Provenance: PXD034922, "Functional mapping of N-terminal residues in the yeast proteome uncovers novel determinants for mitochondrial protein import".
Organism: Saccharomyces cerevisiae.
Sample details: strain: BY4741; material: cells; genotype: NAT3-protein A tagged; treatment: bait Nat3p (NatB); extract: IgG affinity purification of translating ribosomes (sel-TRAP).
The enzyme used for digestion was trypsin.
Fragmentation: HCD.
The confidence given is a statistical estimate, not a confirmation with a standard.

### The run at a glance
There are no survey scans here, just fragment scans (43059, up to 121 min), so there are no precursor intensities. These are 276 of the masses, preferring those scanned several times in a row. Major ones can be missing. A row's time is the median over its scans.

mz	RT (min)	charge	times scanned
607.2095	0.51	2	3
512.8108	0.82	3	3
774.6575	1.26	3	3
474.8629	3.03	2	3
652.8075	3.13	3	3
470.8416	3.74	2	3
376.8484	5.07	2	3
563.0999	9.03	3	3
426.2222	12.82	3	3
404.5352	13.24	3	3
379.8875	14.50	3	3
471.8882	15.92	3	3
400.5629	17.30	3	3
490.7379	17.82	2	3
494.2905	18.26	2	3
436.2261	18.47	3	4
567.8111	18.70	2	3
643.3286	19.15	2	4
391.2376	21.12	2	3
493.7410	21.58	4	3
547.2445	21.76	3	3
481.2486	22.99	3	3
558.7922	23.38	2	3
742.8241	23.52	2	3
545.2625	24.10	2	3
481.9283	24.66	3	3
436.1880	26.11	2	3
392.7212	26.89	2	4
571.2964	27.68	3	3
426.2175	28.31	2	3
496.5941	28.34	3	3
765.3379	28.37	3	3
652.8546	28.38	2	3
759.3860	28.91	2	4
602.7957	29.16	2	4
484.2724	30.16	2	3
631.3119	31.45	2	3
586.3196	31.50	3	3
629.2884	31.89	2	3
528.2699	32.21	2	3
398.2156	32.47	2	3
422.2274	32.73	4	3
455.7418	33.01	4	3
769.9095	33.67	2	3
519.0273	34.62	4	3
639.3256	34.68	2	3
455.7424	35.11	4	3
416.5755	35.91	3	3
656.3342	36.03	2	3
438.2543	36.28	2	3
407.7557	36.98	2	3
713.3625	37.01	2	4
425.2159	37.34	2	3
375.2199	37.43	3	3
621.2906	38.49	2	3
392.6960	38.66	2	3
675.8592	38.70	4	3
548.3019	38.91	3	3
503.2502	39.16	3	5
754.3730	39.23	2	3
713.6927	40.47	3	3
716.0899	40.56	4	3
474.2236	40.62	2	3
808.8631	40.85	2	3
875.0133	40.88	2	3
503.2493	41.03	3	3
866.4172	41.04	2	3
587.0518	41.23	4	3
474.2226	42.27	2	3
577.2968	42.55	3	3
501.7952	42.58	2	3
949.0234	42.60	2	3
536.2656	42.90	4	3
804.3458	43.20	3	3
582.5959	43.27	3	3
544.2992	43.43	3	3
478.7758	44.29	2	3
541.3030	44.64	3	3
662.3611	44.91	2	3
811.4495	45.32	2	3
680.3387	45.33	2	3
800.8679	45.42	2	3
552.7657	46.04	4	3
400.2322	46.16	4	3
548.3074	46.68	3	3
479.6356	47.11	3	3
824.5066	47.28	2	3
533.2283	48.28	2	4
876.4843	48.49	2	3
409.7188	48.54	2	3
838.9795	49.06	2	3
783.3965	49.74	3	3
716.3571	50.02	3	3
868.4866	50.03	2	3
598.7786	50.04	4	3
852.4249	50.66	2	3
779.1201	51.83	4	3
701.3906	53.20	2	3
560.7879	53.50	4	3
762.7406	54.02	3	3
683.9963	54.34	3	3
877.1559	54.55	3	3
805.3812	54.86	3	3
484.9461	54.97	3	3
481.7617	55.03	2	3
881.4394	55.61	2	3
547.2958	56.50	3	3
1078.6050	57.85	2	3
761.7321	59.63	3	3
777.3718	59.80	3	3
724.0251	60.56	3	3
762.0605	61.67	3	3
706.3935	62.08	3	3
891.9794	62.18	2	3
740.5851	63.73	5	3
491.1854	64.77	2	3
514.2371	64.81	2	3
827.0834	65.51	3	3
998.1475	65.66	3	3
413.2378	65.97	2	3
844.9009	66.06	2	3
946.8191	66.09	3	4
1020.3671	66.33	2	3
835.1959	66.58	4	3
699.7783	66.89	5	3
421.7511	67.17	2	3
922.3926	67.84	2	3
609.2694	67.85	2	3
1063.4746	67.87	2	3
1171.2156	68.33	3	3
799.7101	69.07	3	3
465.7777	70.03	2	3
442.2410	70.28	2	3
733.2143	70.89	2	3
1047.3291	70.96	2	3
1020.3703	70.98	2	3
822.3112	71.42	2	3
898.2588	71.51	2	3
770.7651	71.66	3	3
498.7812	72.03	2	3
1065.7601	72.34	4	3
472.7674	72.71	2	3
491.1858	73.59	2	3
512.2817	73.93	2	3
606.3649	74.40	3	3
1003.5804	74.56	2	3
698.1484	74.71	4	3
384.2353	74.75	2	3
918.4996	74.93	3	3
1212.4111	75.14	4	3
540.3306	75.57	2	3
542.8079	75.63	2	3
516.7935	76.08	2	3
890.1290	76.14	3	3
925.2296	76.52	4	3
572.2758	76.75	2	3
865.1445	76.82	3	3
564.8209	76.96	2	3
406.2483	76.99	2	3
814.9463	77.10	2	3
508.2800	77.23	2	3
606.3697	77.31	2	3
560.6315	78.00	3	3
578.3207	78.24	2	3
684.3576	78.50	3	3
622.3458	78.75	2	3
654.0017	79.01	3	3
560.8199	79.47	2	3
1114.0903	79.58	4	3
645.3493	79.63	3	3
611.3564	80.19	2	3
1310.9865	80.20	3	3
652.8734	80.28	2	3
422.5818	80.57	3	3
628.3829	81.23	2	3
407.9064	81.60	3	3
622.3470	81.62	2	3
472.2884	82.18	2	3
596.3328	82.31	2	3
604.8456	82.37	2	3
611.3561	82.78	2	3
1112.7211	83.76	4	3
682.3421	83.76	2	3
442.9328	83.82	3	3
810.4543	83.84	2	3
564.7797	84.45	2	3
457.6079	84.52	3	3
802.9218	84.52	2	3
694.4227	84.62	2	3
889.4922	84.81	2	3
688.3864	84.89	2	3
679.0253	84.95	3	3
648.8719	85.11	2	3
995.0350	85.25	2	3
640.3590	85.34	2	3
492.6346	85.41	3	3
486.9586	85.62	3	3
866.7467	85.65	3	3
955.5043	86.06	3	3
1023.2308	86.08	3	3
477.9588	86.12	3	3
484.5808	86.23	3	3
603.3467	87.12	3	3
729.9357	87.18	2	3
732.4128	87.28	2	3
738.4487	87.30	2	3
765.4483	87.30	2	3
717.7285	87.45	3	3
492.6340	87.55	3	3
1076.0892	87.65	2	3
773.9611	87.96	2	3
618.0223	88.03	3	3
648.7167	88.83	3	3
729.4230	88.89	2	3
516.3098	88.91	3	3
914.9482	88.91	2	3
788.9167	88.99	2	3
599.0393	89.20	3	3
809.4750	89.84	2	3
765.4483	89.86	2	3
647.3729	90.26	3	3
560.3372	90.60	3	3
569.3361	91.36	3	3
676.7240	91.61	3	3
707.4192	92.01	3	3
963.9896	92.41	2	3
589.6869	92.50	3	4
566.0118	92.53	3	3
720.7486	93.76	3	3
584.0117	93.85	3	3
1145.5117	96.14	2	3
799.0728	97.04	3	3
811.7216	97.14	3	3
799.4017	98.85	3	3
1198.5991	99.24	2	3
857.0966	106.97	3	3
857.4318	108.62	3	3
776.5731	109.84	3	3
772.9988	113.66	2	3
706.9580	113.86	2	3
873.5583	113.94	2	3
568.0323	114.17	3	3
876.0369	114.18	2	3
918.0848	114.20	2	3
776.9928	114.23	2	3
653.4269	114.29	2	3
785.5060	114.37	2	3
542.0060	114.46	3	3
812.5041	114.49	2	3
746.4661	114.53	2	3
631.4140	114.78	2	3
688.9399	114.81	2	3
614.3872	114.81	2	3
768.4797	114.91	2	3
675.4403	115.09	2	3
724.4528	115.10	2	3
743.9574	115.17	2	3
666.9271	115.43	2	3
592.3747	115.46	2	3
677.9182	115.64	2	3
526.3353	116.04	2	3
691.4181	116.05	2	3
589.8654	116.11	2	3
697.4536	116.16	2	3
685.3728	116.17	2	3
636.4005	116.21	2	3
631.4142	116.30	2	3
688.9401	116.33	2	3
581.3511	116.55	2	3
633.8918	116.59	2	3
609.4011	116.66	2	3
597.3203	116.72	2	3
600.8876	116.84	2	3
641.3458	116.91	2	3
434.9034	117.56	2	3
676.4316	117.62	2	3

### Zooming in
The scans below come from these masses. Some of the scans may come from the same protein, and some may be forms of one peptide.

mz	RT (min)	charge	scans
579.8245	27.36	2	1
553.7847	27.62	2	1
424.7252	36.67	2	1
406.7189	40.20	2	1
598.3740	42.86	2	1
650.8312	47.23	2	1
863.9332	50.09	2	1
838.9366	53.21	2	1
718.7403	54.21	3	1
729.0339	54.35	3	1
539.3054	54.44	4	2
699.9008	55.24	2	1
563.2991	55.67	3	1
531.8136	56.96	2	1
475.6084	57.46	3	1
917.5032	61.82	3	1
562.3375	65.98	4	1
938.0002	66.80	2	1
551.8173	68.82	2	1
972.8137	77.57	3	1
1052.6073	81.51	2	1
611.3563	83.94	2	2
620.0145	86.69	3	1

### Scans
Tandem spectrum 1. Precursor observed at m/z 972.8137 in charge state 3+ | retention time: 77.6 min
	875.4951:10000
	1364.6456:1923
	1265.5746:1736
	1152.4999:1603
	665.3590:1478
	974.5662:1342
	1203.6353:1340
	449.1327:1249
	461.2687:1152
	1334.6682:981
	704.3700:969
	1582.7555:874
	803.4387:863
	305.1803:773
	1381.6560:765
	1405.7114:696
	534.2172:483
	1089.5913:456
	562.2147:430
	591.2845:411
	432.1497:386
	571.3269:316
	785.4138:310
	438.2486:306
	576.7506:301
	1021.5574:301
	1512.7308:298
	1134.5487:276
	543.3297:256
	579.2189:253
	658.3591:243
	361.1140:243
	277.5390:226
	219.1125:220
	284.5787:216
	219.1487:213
Peptide matches:
  MSDDIPEHAGVIVFAMNDVPLGFGVSAK: 0.99
Source protein: 60S ribosome subunit biogenesis protein NIP7 (NIP7, Q08962)
Peaks accounted for: y3 +SAK 305.1803, y5 +GV 461.2687, y7 +GF 665.3590, y9 +PL 875.4951, y9(2+) 438.2486, y10 +V 974.5662, y11 +D 1089.5913, y12 +N 1203.6353, y13 +M 1334.6682, y14 +A 1405.7114, b4 449.1327, b5 +I 562.2147, b11 1152.4999, b11(2+) 576.7506, b12 +I 1265.5746, b13 +V 1364.6456, b15 +FA 1582.7555, a5 534.2172, int(FA) 219.1125, int(MND) 361.1140, int(AMND) 432.1497, int(PEHAGV) 591.2845

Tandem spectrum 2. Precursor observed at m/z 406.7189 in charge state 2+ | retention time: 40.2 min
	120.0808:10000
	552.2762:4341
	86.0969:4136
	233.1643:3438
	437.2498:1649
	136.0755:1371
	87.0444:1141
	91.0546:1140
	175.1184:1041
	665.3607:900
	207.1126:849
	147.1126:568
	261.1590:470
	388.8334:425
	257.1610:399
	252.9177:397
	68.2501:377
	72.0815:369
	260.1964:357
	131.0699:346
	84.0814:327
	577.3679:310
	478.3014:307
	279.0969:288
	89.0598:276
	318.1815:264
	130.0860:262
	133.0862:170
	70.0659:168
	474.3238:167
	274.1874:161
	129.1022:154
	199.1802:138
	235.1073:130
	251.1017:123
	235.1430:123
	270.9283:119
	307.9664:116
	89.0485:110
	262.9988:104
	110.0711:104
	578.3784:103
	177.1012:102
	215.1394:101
Peptide matches:
  FSLFGNK: 0.90
Source protein: Eisosome protein SEG2 (SEG2, P34250)
Peaks accounted for: y1 +K 147.1126, y2 +N 261.1590, y3 +G 318.1815, y6 +SLF 665.3607, b2 +FS 235.1073, b5 +LFG 552.2762, y1-H2O 129.1022, y1-NH3 130.0860, a2 207.1126, immonium K-NH3 84.0814, immonium L/I 86.0969, immonium F 120.0808

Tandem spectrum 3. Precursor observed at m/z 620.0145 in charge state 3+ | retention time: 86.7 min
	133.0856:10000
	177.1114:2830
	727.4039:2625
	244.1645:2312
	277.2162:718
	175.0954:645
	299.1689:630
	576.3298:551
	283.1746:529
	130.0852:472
Peptide matches:
  TTFLLIDDVLGQLGQPK: 0.60
Source protein: Inhibitory regulator protein IRA2 (IRA2, P19158), if the peptide is right
Peaks accounted for: y2 +PK 244.1645, y7 727.4039, b5 576.3298, y1-NH3 130.0852, int(LGQ) 299.1689

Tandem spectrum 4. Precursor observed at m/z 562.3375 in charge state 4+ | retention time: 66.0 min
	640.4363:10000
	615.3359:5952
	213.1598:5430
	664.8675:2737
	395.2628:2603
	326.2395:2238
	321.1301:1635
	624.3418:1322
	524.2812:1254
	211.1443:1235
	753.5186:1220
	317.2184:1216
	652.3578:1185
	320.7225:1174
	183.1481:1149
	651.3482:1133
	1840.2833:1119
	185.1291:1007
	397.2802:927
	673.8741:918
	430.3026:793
Peptide matches:
  KANVTHPELGVTVFLPILAVK: 0.90
Source protein: Ribosome biogenesis protein NSA2 (NSA2, P40078)
Peaks accounted for: y3 +AVK 317.2184, y4 +L 430.3026, y6 +PI 640.4363, y6(2+) 320.7225, y7 +L 753.5186, b6 651.3482, b10(2+) 524.2812, b12(2+) +VT 624.3418, b13(2+) +V 673.8741, b12-H2O(2+) 615.3359, b13-H2O(2+) 664.8675, int(LP-CO) 183.1481, int(LA) 185.1291, int(LP) 211.1443, int(PILA) 395.2628, int(ILAV) 397.2802

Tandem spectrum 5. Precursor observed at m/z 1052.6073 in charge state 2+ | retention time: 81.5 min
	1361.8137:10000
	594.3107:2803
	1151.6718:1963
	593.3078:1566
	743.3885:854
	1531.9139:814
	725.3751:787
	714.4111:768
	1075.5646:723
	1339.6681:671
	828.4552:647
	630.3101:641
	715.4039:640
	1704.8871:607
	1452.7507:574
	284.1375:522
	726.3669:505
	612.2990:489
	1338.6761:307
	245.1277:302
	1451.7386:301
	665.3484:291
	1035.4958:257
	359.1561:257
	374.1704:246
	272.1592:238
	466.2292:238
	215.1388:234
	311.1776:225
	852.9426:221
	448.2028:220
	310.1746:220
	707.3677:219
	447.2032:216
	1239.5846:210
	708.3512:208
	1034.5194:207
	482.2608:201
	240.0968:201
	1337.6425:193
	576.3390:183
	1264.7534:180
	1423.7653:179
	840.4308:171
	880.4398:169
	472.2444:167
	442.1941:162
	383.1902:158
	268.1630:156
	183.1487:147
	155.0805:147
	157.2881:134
Peptide matches:
  LTEQTGIPLPLINPSELLR: 0.99
Source protein: Serine/threonine-protein kinase TOR1 (TOR1, P35169)
Peaks accounted for: y6 714.4111, y7 +N 828.4552, y10 +PLI 1151.6718, y10(2+) 576.3390, y11 +L 1264.7534, y12 +P 1361.8137, y14 +GI 1531.9139, b2 +LT 215.1388, b4 +EQ 472.2444, b6 +TG 630.3101, b7 +I 743.3885, b8 +P 840.4308, b6-H2O 612.2990, b7-H2O 725.3751, b7-NH3 726.3669, int(GIP) 268.1630, int(TGI) 272.1592, int(TEQ) 359.1561

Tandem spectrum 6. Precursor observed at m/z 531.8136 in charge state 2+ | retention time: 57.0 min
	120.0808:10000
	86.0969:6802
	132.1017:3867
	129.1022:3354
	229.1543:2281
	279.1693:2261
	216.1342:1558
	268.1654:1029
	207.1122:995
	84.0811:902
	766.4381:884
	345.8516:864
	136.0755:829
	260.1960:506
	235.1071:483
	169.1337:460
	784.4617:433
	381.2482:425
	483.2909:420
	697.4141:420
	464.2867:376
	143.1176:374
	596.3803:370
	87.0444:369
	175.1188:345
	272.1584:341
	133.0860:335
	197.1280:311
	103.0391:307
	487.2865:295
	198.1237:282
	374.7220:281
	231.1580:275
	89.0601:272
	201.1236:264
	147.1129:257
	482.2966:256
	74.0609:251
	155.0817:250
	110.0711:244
Peptide matches:
  SKPVALTSFL: 0.99
Source protein: Large ribosomal subunit protein uL3 (RPL3, P14126)
Peaks accounted for: y1 +L 132.1017, y2 +F 279.1693, b2 +SK 216.1342, b5 +PVA 483.2909, b6 +L 596.3803, b7 +T 697.4141, b8 +S 784.4617, b2-H2O 198.1237, b8-H2O 766.4381, int(PV-CO) 169.1337, int(PV) 197.1280, int(SF-CO) 207.1122, int(SF) 235.1071, int(PVA) 268.1654, int(PVAL) 381.2482, int(PVALT) 482.2966, immonium T 74.0609, immonium K-NH3 84.0811, immonium L/I 86.0969, immonium F 120.0808

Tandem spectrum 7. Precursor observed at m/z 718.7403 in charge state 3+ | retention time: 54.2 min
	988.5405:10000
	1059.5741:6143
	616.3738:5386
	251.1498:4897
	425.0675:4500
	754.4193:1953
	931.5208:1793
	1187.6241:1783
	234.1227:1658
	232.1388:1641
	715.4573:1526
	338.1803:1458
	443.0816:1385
Peptide matches:
  IHSPVLVNQAELVSHELIR: 0.90
Source protein: Serine/threonine-protein kinase TOR1 (TOR1, P35169)
Peaks accounted for: y6 754.4193, b2 +IH 251.1498, b3 +S 338.1803, b9 988.5405, b10 +A 1059.5741

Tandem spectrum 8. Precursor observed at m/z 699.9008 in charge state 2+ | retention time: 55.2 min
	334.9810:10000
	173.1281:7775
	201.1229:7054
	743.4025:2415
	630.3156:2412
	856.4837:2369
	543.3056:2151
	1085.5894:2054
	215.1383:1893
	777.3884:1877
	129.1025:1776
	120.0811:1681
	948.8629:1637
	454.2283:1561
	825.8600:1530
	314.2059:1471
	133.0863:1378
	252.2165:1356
Peptide matches:
  SILTQILSHTSAK: 0.90
Source protein: Uncharacterized protein YNR040W (YNR040W, P53736)
Peaks accounted for: y6 630.3156, y7 +L 743.4025, y8 +I 856.4837, y10 +TQ 1085.5894, b2 +SI 201.1229, b3 +L 314.2059, b5 +TQ 543.3056, y1-H2O 129.1025, a2 173.1281, int(LT) 215.1383

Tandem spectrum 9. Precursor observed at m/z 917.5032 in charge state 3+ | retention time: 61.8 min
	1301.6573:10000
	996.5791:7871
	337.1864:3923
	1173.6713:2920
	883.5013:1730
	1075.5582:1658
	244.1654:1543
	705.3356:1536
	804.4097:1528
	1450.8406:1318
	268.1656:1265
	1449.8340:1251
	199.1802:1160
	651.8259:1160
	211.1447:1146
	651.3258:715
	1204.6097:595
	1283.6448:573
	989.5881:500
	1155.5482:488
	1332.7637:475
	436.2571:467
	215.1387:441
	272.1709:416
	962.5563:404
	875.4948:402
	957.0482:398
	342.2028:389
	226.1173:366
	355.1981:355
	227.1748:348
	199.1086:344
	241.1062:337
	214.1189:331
Peptide matches:
  KASLNVGNVLPLGSVPEGTIVSNVEEK: 0.90
Source protein: Large ribosomal subunit protein uL2B (RPL2B, P0CX46)
Peaks accounted for: y6 705.3356, y7 +V 804.4097, y10 +GTI 1075.5582, y11 +E 1204.6097, y12 +P 1301.6573, y12(2+) 651.3258, b9 883.5013, b10 +L 996.5791, b15 1449.8340, b24(2+) 1173.6713, y12-H2O 1283.6448, b14-H2O 1332.7637, int(LP) 211.1447, int(NV) 214.1189, int(TI) 215.1387, int(PLG) 268.1656, int(PLGS) 355.1981, b15 isotope 1450.8406

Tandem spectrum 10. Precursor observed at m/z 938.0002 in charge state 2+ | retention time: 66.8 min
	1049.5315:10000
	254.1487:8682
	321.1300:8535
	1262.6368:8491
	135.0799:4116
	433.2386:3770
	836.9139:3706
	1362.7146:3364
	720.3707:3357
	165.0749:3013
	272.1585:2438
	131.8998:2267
Peptide matches:
  GTIIEVNVSELGMVTAGGK: 0.90
Source protein: Ribosome biogenesis protein NSA2 (NSA2, P40078)
Peaks accounted for: y5 433.2386, y8 +GMV 720.3707, y11 +SEL 1049.5315, y13 +NV 1262.6368, b3 +GTI 272.1585, b3-H2O 254.1487

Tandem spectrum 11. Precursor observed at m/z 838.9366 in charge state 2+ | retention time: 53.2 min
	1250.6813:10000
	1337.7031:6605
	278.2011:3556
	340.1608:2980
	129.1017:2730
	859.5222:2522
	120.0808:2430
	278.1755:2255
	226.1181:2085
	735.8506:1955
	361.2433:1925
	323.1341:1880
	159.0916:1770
Peptide matches:
  NPQSPMYTQLGVLTK: 0.90
Source protein: Ribosome biogenesis protein NSA2 (NSA2, P40078)
Peaks accounted for: y3 +LTK 361.2433, y8 859.5222, y11 +PMY 1250.6813, y12 +S 1337.7031, b3 +NPQ 340.1608, y1-H2O 129.1017, b3-NH3 323.1341, int(PQ) 226.1181

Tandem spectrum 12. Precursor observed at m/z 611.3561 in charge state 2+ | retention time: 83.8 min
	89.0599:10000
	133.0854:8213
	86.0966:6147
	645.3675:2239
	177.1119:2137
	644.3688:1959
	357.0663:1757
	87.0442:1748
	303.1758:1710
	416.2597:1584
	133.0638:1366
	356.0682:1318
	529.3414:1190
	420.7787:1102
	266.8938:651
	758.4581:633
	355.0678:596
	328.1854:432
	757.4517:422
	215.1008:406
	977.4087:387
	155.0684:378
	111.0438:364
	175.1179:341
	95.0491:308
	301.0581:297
Peptide matches:
  NLHNLTLLQR: 0.90
Source protein: Transcription initiation factor TFIID subunit 8 (TAF8, Q03750)
Peaks accounted for: y1 +R 175.1179, y2 +Q 303.1758, y3 +L 416.2597, y4 +L 529.3414, immonium L/I 86.0966

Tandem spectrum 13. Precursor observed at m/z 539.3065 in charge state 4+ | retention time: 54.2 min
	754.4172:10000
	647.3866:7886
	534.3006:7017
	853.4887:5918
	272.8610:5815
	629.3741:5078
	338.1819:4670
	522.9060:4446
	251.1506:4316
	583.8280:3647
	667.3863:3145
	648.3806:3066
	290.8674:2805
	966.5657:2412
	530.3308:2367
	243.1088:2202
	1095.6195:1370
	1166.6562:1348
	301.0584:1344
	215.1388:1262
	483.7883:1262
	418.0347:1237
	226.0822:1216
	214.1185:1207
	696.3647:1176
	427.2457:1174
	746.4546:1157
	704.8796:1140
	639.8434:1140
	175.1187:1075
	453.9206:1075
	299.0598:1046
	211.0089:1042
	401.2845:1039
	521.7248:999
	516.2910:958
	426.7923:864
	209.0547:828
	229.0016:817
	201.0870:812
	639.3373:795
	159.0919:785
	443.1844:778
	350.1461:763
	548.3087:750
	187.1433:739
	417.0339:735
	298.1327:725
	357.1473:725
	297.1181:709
The same neutral mass as scan 7, in a different charge state and at about the same time. Shared peaks include that scan's b2, b3 and y6.
Peptide matches:
  IHSPVLVNQAELVSHELIR: 0.99
Source protein: Serine/threonine-protein kinase TOR1 (TOR1, P35169)
Peaks accounted for: y1 +R 175.1187, y3 +LI 401.2845, y4 +E 530.3308, y5 +H 667.3863, y6 +S 754.4172, y7 +V 853.4887, y7(2+) 427.2457, y8 +L 966.5657, y8(2+) 483.7883, y9 +E 1095.6195, y9(2+) 548.3087, y10 +A 1166.6562, y10(2+) 583.8280, y12(2+) +NQ 704.8796, b2 +IH 251.1506, b3 +S 338.1819, b5 +PV 534.3006, b6 +L 647.3866, b7 +V 746.4546, y11-NH3(2+) 639.3373, y12-NH3(2+) 696.3647, b5-H2O 516.2910, b6-H2O 629.3741, int(AE) 201.0870, int(VN) 214.1185, int(NQ) 243.1088, int(NQAE) 443.1844, y11-NH3(2+) isotope 639.8434

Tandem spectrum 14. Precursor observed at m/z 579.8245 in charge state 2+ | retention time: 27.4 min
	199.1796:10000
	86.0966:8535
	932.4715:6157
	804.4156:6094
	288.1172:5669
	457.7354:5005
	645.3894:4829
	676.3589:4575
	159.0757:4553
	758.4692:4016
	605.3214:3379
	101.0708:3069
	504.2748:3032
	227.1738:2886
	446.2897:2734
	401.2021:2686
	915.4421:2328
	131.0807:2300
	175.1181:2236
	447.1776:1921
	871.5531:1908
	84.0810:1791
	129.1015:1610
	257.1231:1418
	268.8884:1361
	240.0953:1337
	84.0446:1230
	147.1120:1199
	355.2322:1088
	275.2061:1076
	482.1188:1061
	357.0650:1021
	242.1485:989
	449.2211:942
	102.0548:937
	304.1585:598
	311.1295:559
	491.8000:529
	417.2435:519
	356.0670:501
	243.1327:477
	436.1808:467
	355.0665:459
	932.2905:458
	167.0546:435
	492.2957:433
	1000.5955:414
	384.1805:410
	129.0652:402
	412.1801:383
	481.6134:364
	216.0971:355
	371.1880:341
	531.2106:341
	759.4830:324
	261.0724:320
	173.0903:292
Peptide matches:
  LIQQATSIER: 0.90
Source protein: Serine/threonine-protein kinase TOR1 (TOR1, P35169)
Peaks accounted for: y1 +R 175.1181, y2 +E 304.1585, y3 +I 417.2435, y4 +S 504.2748, y5 +T 605.3214, y6 +A 676.3589, y7 +Q 804.4156, y8 +Q 932.4715, b2 +LI 227.1738, b3 +Q 355.2322, y8-NH3 915.4421, y8-H2O(2+) 457.7354, a2 199.1796, int(AT) 173.0903, int(IQ) 242.1485, int(IE) 243.1327, int(QQ) 257.1231, immonium E-H2O 84.0446, immonium L/I 86.0966, immonium Q 101.0708, immonium E 102.0548

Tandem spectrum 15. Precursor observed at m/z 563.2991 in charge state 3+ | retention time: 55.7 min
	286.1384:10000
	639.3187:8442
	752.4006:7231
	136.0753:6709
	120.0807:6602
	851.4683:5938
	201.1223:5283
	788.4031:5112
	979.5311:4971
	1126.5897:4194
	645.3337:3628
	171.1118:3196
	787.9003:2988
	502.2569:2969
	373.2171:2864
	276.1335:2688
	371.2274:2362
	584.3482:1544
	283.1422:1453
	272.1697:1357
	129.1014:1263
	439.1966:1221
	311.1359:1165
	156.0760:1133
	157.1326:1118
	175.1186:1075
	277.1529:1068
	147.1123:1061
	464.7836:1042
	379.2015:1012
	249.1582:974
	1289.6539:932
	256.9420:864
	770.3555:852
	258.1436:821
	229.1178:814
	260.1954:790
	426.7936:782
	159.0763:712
Peptide matches:
  IGDIYFQVLHETPR: 0.99
Source protein: Inhibitory regulator protein IRA2 (IRA2, P19158)
Peaks accounted for: y1 +R 175.1186, y2 +P 272.1697, y3 +T 373.2171, y4 +E 502.2569, y5 +H 639.3187, y6 +L 752.4006, y7 +V 851.4683, y8 +Q 979.5311, y9 +F 1126.5897, y10 +Y 1289.6539, y10(2+) 645.3337, y13(2+) +GDI 787.9003, b2 +IG 171.1118, b3 +D 286.1384, a3 258.1436, int(DI-CO) 201.1223, int(DI) 229.1178, int(IY-CO) 249.1582, int(FQ) 276.1335, int(IY) 277.1529, int(YF-CO) 283.1422, int(YF) 311.1359, int(YFQ) 439.1966, immonium F 120.0807, immonium Y 136.0753, y13(2+) isotope 788.4031

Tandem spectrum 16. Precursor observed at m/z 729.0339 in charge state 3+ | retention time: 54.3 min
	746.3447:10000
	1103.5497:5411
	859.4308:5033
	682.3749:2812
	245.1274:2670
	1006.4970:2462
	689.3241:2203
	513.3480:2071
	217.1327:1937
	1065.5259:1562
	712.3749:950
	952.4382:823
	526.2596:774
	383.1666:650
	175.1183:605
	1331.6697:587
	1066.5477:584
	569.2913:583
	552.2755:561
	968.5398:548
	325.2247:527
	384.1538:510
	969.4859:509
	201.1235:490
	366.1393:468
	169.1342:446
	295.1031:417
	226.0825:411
Peptide matches:
  QGGSAPVKEDLPFIGYTYSR: 0.90
Source protein: Serine/threonine-protein kinase CBK1 (CBK1, P53894)
Peaks accounted for: y1 +R 175.1183, y4 +TYS 526.2596, y5 +Y 689.3241, y6 +G 746.3447, y7 +I 859.4308, y8 +F 1006.4970, y9 +P 1103.5497, y9(2+) 552.2755, y11 +DL 1331.6697, y2-NH3 245.1274, b3-NH3 226.0825, b5-H2O 383.1666, b5-NH3 384.1538, b10-NH3 952.4382, b11-NH3 1065.5259, int(PVK) 325.2247, int(PVKED) 569.2913, int(PVKEDL) 682.3749

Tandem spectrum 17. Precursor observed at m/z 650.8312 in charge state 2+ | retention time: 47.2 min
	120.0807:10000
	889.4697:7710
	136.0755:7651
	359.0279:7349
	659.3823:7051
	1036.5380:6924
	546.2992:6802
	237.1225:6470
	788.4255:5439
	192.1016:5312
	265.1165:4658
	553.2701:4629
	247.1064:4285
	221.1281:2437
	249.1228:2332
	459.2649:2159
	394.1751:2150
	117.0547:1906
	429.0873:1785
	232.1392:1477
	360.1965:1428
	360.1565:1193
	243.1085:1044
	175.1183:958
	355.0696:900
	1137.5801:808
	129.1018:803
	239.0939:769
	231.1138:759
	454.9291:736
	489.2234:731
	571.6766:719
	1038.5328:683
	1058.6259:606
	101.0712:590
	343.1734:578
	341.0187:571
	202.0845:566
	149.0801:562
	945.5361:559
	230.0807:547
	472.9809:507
Peptide matches: no reliable match

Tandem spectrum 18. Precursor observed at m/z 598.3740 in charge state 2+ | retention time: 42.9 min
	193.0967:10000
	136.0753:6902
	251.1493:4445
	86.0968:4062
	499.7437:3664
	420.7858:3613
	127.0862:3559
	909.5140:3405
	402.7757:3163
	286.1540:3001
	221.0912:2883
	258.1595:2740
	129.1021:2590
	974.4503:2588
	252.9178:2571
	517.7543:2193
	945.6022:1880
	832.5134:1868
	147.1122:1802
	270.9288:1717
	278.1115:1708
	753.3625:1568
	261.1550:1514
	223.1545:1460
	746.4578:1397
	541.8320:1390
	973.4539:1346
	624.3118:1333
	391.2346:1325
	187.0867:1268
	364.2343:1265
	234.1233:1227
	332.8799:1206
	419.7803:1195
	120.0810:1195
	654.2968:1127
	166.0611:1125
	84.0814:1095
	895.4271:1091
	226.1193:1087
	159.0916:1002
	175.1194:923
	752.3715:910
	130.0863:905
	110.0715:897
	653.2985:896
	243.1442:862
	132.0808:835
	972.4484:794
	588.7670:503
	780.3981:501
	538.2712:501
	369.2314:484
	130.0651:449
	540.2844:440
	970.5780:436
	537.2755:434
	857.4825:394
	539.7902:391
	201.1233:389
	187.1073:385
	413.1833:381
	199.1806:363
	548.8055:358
Peptide matches:
  LHITSLTVLAK: 0.90
Source protein: 60S ribosome subunit biogenesis protein NIP7 (NIP7, Q08962)
Peaks accounted for: y1 +K 147.1122, y8 832.5134, y9 +I 945.6022, y10(2+) +H 541.8320, b2 +LH 251.1493, b3 +I 364.2343, y1-H2O 129.1021, y1-NH3 130.0863, y2-NH3 201.1233, a2 223.1545, immonium K-NH3 84.0814, immonium L/I 86.0968, immonium H 110.0715

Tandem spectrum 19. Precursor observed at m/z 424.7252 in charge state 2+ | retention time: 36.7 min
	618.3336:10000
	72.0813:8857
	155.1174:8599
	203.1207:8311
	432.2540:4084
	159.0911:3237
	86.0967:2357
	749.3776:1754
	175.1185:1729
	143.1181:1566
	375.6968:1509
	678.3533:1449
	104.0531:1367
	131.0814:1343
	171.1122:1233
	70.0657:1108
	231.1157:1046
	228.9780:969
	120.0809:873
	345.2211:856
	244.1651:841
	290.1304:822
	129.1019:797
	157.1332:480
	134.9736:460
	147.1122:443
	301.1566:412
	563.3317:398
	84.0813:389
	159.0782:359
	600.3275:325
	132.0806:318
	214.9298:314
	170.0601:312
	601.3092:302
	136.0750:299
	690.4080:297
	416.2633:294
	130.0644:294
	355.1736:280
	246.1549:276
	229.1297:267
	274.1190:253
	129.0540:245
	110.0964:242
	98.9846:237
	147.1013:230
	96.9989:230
Peptide matches:
  VMWSVAR: 0.99
Source protein: Large ribosomal subunit protein uL3 (RPL3, P14126)
Peaks accounted for: y1 +R 175.1185, y2 +A 246.1549, y3 +V 345.2211, y4 +S 432.2540, y5 +W 618.3336, y6 +M 749.3776, b2 +VM 231.1157, y2-NH3 229.1297, y5-H2O 600.3275, y5-NH3 601.3092, y5-NH3(2+) 301.1566, a2 203.1207, int(VA-CO) 143.1181, int(VA) 171.1122, int(WS) 274.1190, immonium V 72.0813, immonium M 104.0531, immonium W 159.0911

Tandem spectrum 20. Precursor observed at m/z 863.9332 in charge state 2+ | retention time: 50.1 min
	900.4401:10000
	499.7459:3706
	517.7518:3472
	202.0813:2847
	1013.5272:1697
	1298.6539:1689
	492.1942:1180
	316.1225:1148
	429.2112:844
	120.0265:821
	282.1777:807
Peptide matches:
  NSNLGDIIPNDQGEIK: 0.90
Source protein: Transposon Ty2-C Gag-Pol polyprotein (TY2B-C, P25384) (or a close relative)
Peaks accounted for: y8 900.4401, y9 +I 1013.5272, y12 +GDI 1298.6539, b2 +NS 202.0813, b3 +N 316.1225, b4 +L 429.2112

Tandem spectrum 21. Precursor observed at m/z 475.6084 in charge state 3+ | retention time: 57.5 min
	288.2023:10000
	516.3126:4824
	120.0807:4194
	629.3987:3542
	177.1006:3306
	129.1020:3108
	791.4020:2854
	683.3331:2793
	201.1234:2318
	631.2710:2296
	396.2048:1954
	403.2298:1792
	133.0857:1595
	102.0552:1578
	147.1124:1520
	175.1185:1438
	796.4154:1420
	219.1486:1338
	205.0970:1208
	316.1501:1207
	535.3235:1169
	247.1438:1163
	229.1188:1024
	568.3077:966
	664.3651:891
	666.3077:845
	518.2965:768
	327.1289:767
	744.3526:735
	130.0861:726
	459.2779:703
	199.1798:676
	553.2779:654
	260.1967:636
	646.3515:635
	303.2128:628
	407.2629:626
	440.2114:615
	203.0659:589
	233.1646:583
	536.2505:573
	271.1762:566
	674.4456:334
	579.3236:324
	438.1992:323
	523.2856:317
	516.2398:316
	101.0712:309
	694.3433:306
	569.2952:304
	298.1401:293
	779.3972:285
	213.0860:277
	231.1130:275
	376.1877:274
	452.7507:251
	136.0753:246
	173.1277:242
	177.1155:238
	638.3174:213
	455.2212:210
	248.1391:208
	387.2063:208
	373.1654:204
Peptide matches:
  DIKPDNILIDIR: 0.99
Source protein: Serine/threonine-protein kinase CBK1 (CBK1, P53894)
Peaks accounted for: y1 +R 175.1185, y2 +I 288.2023, y3 +D 403.2298, y4 +I 516.3126, y5 +L 629.3987, b2 +DI 229.1188, b5 +KPD 569.2952, b6 +N 683.3331, b7 +I 796.4154, y2-NH3 271.1762, b6-NH3 666.3077, b7-NH3 779.3972, a2 201.1234, int(PD) 213.0860, int(PDN) 327.1289, int(PDNI) 440.2114, int(KPDN) 455.2212

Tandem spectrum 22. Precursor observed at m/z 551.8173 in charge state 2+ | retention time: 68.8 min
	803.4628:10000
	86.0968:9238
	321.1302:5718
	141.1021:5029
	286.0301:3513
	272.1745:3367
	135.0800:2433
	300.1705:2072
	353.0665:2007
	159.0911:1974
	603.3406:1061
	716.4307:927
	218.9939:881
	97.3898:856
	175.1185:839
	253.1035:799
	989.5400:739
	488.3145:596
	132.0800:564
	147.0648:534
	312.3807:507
Peptide matches:
  IWSIDSILR: 0.99
Source protein: Protein HIR1 (HIR1, P32479)
Peaks accounted for: y1 +R 175.1185, y4 +SIL 488.3145, y5 +D 603.3406, y6 +I 716.4307, y7 +S 803.4628, y8 +W 989.5400, b2 +IW 300.1705, a2 272.1745, immonium L/I 86.0968, immonium W 159.0911

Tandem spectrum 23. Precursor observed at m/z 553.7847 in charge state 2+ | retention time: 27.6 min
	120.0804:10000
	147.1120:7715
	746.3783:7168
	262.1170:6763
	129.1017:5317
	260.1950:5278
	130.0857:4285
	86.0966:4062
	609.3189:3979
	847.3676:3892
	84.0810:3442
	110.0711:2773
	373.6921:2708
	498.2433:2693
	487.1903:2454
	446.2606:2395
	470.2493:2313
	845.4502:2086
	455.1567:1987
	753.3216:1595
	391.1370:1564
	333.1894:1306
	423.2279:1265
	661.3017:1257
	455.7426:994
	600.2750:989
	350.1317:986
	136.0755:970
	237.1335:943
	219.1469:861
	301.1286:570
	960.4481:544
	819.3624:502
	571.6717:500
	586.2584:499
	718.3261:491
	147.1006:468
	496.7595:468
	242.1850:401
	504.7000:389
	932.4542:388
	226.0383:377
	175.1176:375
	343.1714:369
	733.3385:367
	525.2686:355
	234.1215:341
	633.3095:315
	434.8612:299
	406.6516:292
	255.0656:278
Peptide matches:
  GGFVHYGEIK: 0.99
Source protein: Large ribosomal subunit protein uL3 (RPL3, P14126)
Peaks accounted for: y1 +K 147.1120, y2 +I 260.1950, y4 +GE 446.2606, y5 +Y 609.3189, y6 +H 746.3783, y6(2+) 373.6921, y7 +V 845.4502, y7(2+) 423.2279, y8(2+) +F 496.7595, y9(2+) +G 525.2686, b3 +GGF 262.1170, b5 +VH 498.2433, b6 +Y 661.3017, b7 +G 718.3261, b8 +E 847.3676, b9 +I 960.4481, y1-H2O 129.1017, y1-NH3 130.0857, y2-H2O 242.1850, b4-H2O 343.1714, a3 234.1215, a5 470.2493, a6 633.3095, a9 932.4542, int(VH) 237.1335, int(HY) 301.1286, int(YGE) 350.1317, int(HYGE) 487.1903, immonium K-NH3 84.0810, immonium L/I 86.0966, immonium H 110.0711, immonium F 120.0804, immonium Y 136.0755

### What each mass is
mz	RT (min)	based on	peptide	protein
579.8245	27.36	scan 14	LIQQATSIER	TOR1
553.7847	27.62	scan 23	GGFVHYGEIK	RPL3
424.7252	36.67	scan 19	VMWSVAR	RPL3
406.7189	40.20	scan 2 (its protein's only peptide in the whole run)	FSLFGNK	SEG2 (rests on one peptide)
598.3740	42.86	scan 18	LHITSLTVLAK	NIP7
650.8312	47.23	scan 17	unlabelled	-
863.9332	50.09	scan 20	NSNLGDIIPNDQGEIK	TY2B-C (or a close relative)
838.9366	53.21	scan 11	NPQSPMYTQLGVLTK	NSA2
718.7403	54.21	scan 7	IHSPVLVNQAELVSHELIR	TOR1
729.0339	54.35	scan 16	QGGSAPVKEDLPFIGYTYSR	CBK1
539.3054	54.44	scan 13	IHSPVLVNQAELVSHELIR	TOR1
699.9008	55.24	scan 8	SILTQILSHTSAK	YNR040W
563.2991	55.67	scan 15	IGDIYFQVLHETPR	IRA2
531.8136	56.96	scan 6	SKPVALTSFL	RPL3
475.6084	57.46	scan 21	DIKPDNILIDIR	CBK1
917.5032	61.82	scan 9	KASLNVGNVLPLGSVPEGTIVSNVEEK	RPL2B
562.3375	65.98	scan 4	KANVTHPELGVTVFLPILAVK	NSA2
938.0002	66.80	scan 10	GTIIEVNVSELGMVTAGGK	NSA2
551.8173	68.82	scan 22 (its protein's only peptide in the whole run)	IWSIDSILR	HIR1 (rests on one peptide)
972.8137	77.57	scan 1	MSDDIPEHAGVIVFAMNDVPLGFGVSAK	NIP7
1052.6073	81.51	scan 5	LTEQTGIPLPLINPSELLR	TOR1
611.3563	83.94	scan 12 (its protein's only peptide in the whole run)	NLHNLTLLQR	TAF8 (rests on one peptide)
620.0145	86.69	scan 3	TTFLLIDDVLGQLGQPK (uncertain)	IRA2, if the peptide is right

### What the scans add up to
- Scans 1 and 18: 2 peptides of 60S ribosome subunit biogenesis protein NIP7 (NIP7, Q08962). These scans cover residues 81-91 and 121-148 of its 181 residues.
- Scans 4, 10 and 11: 3 peptides of Ribosome biogenesis protein NSA2 (NSA2, P40078). These scans cover residues 181-201 and 203-236 of its 261 residues.
- Scans 5, 7, 13 and 14: 3 peptides of Serine/threonine-protein kinase TOR1 (TOR1, P35169). These scans cover residues 1937-1955, 2375-2393 and 2449-2458 of its 2470 residues.
- Scans 6, 19 and 23: 3 peptides of Large ribosomal subunit protein uL3 (RPL3, P14126). These scans cover residues 38-47, 260-266 and 309-318 of its 387 residues.
- Scans 16 and 21: 2 peptides of Serine/threonine-protein kinase CBK1 (CBK1, P53894). These scans cover residues 475-486 and 727-746 of its 756 residues.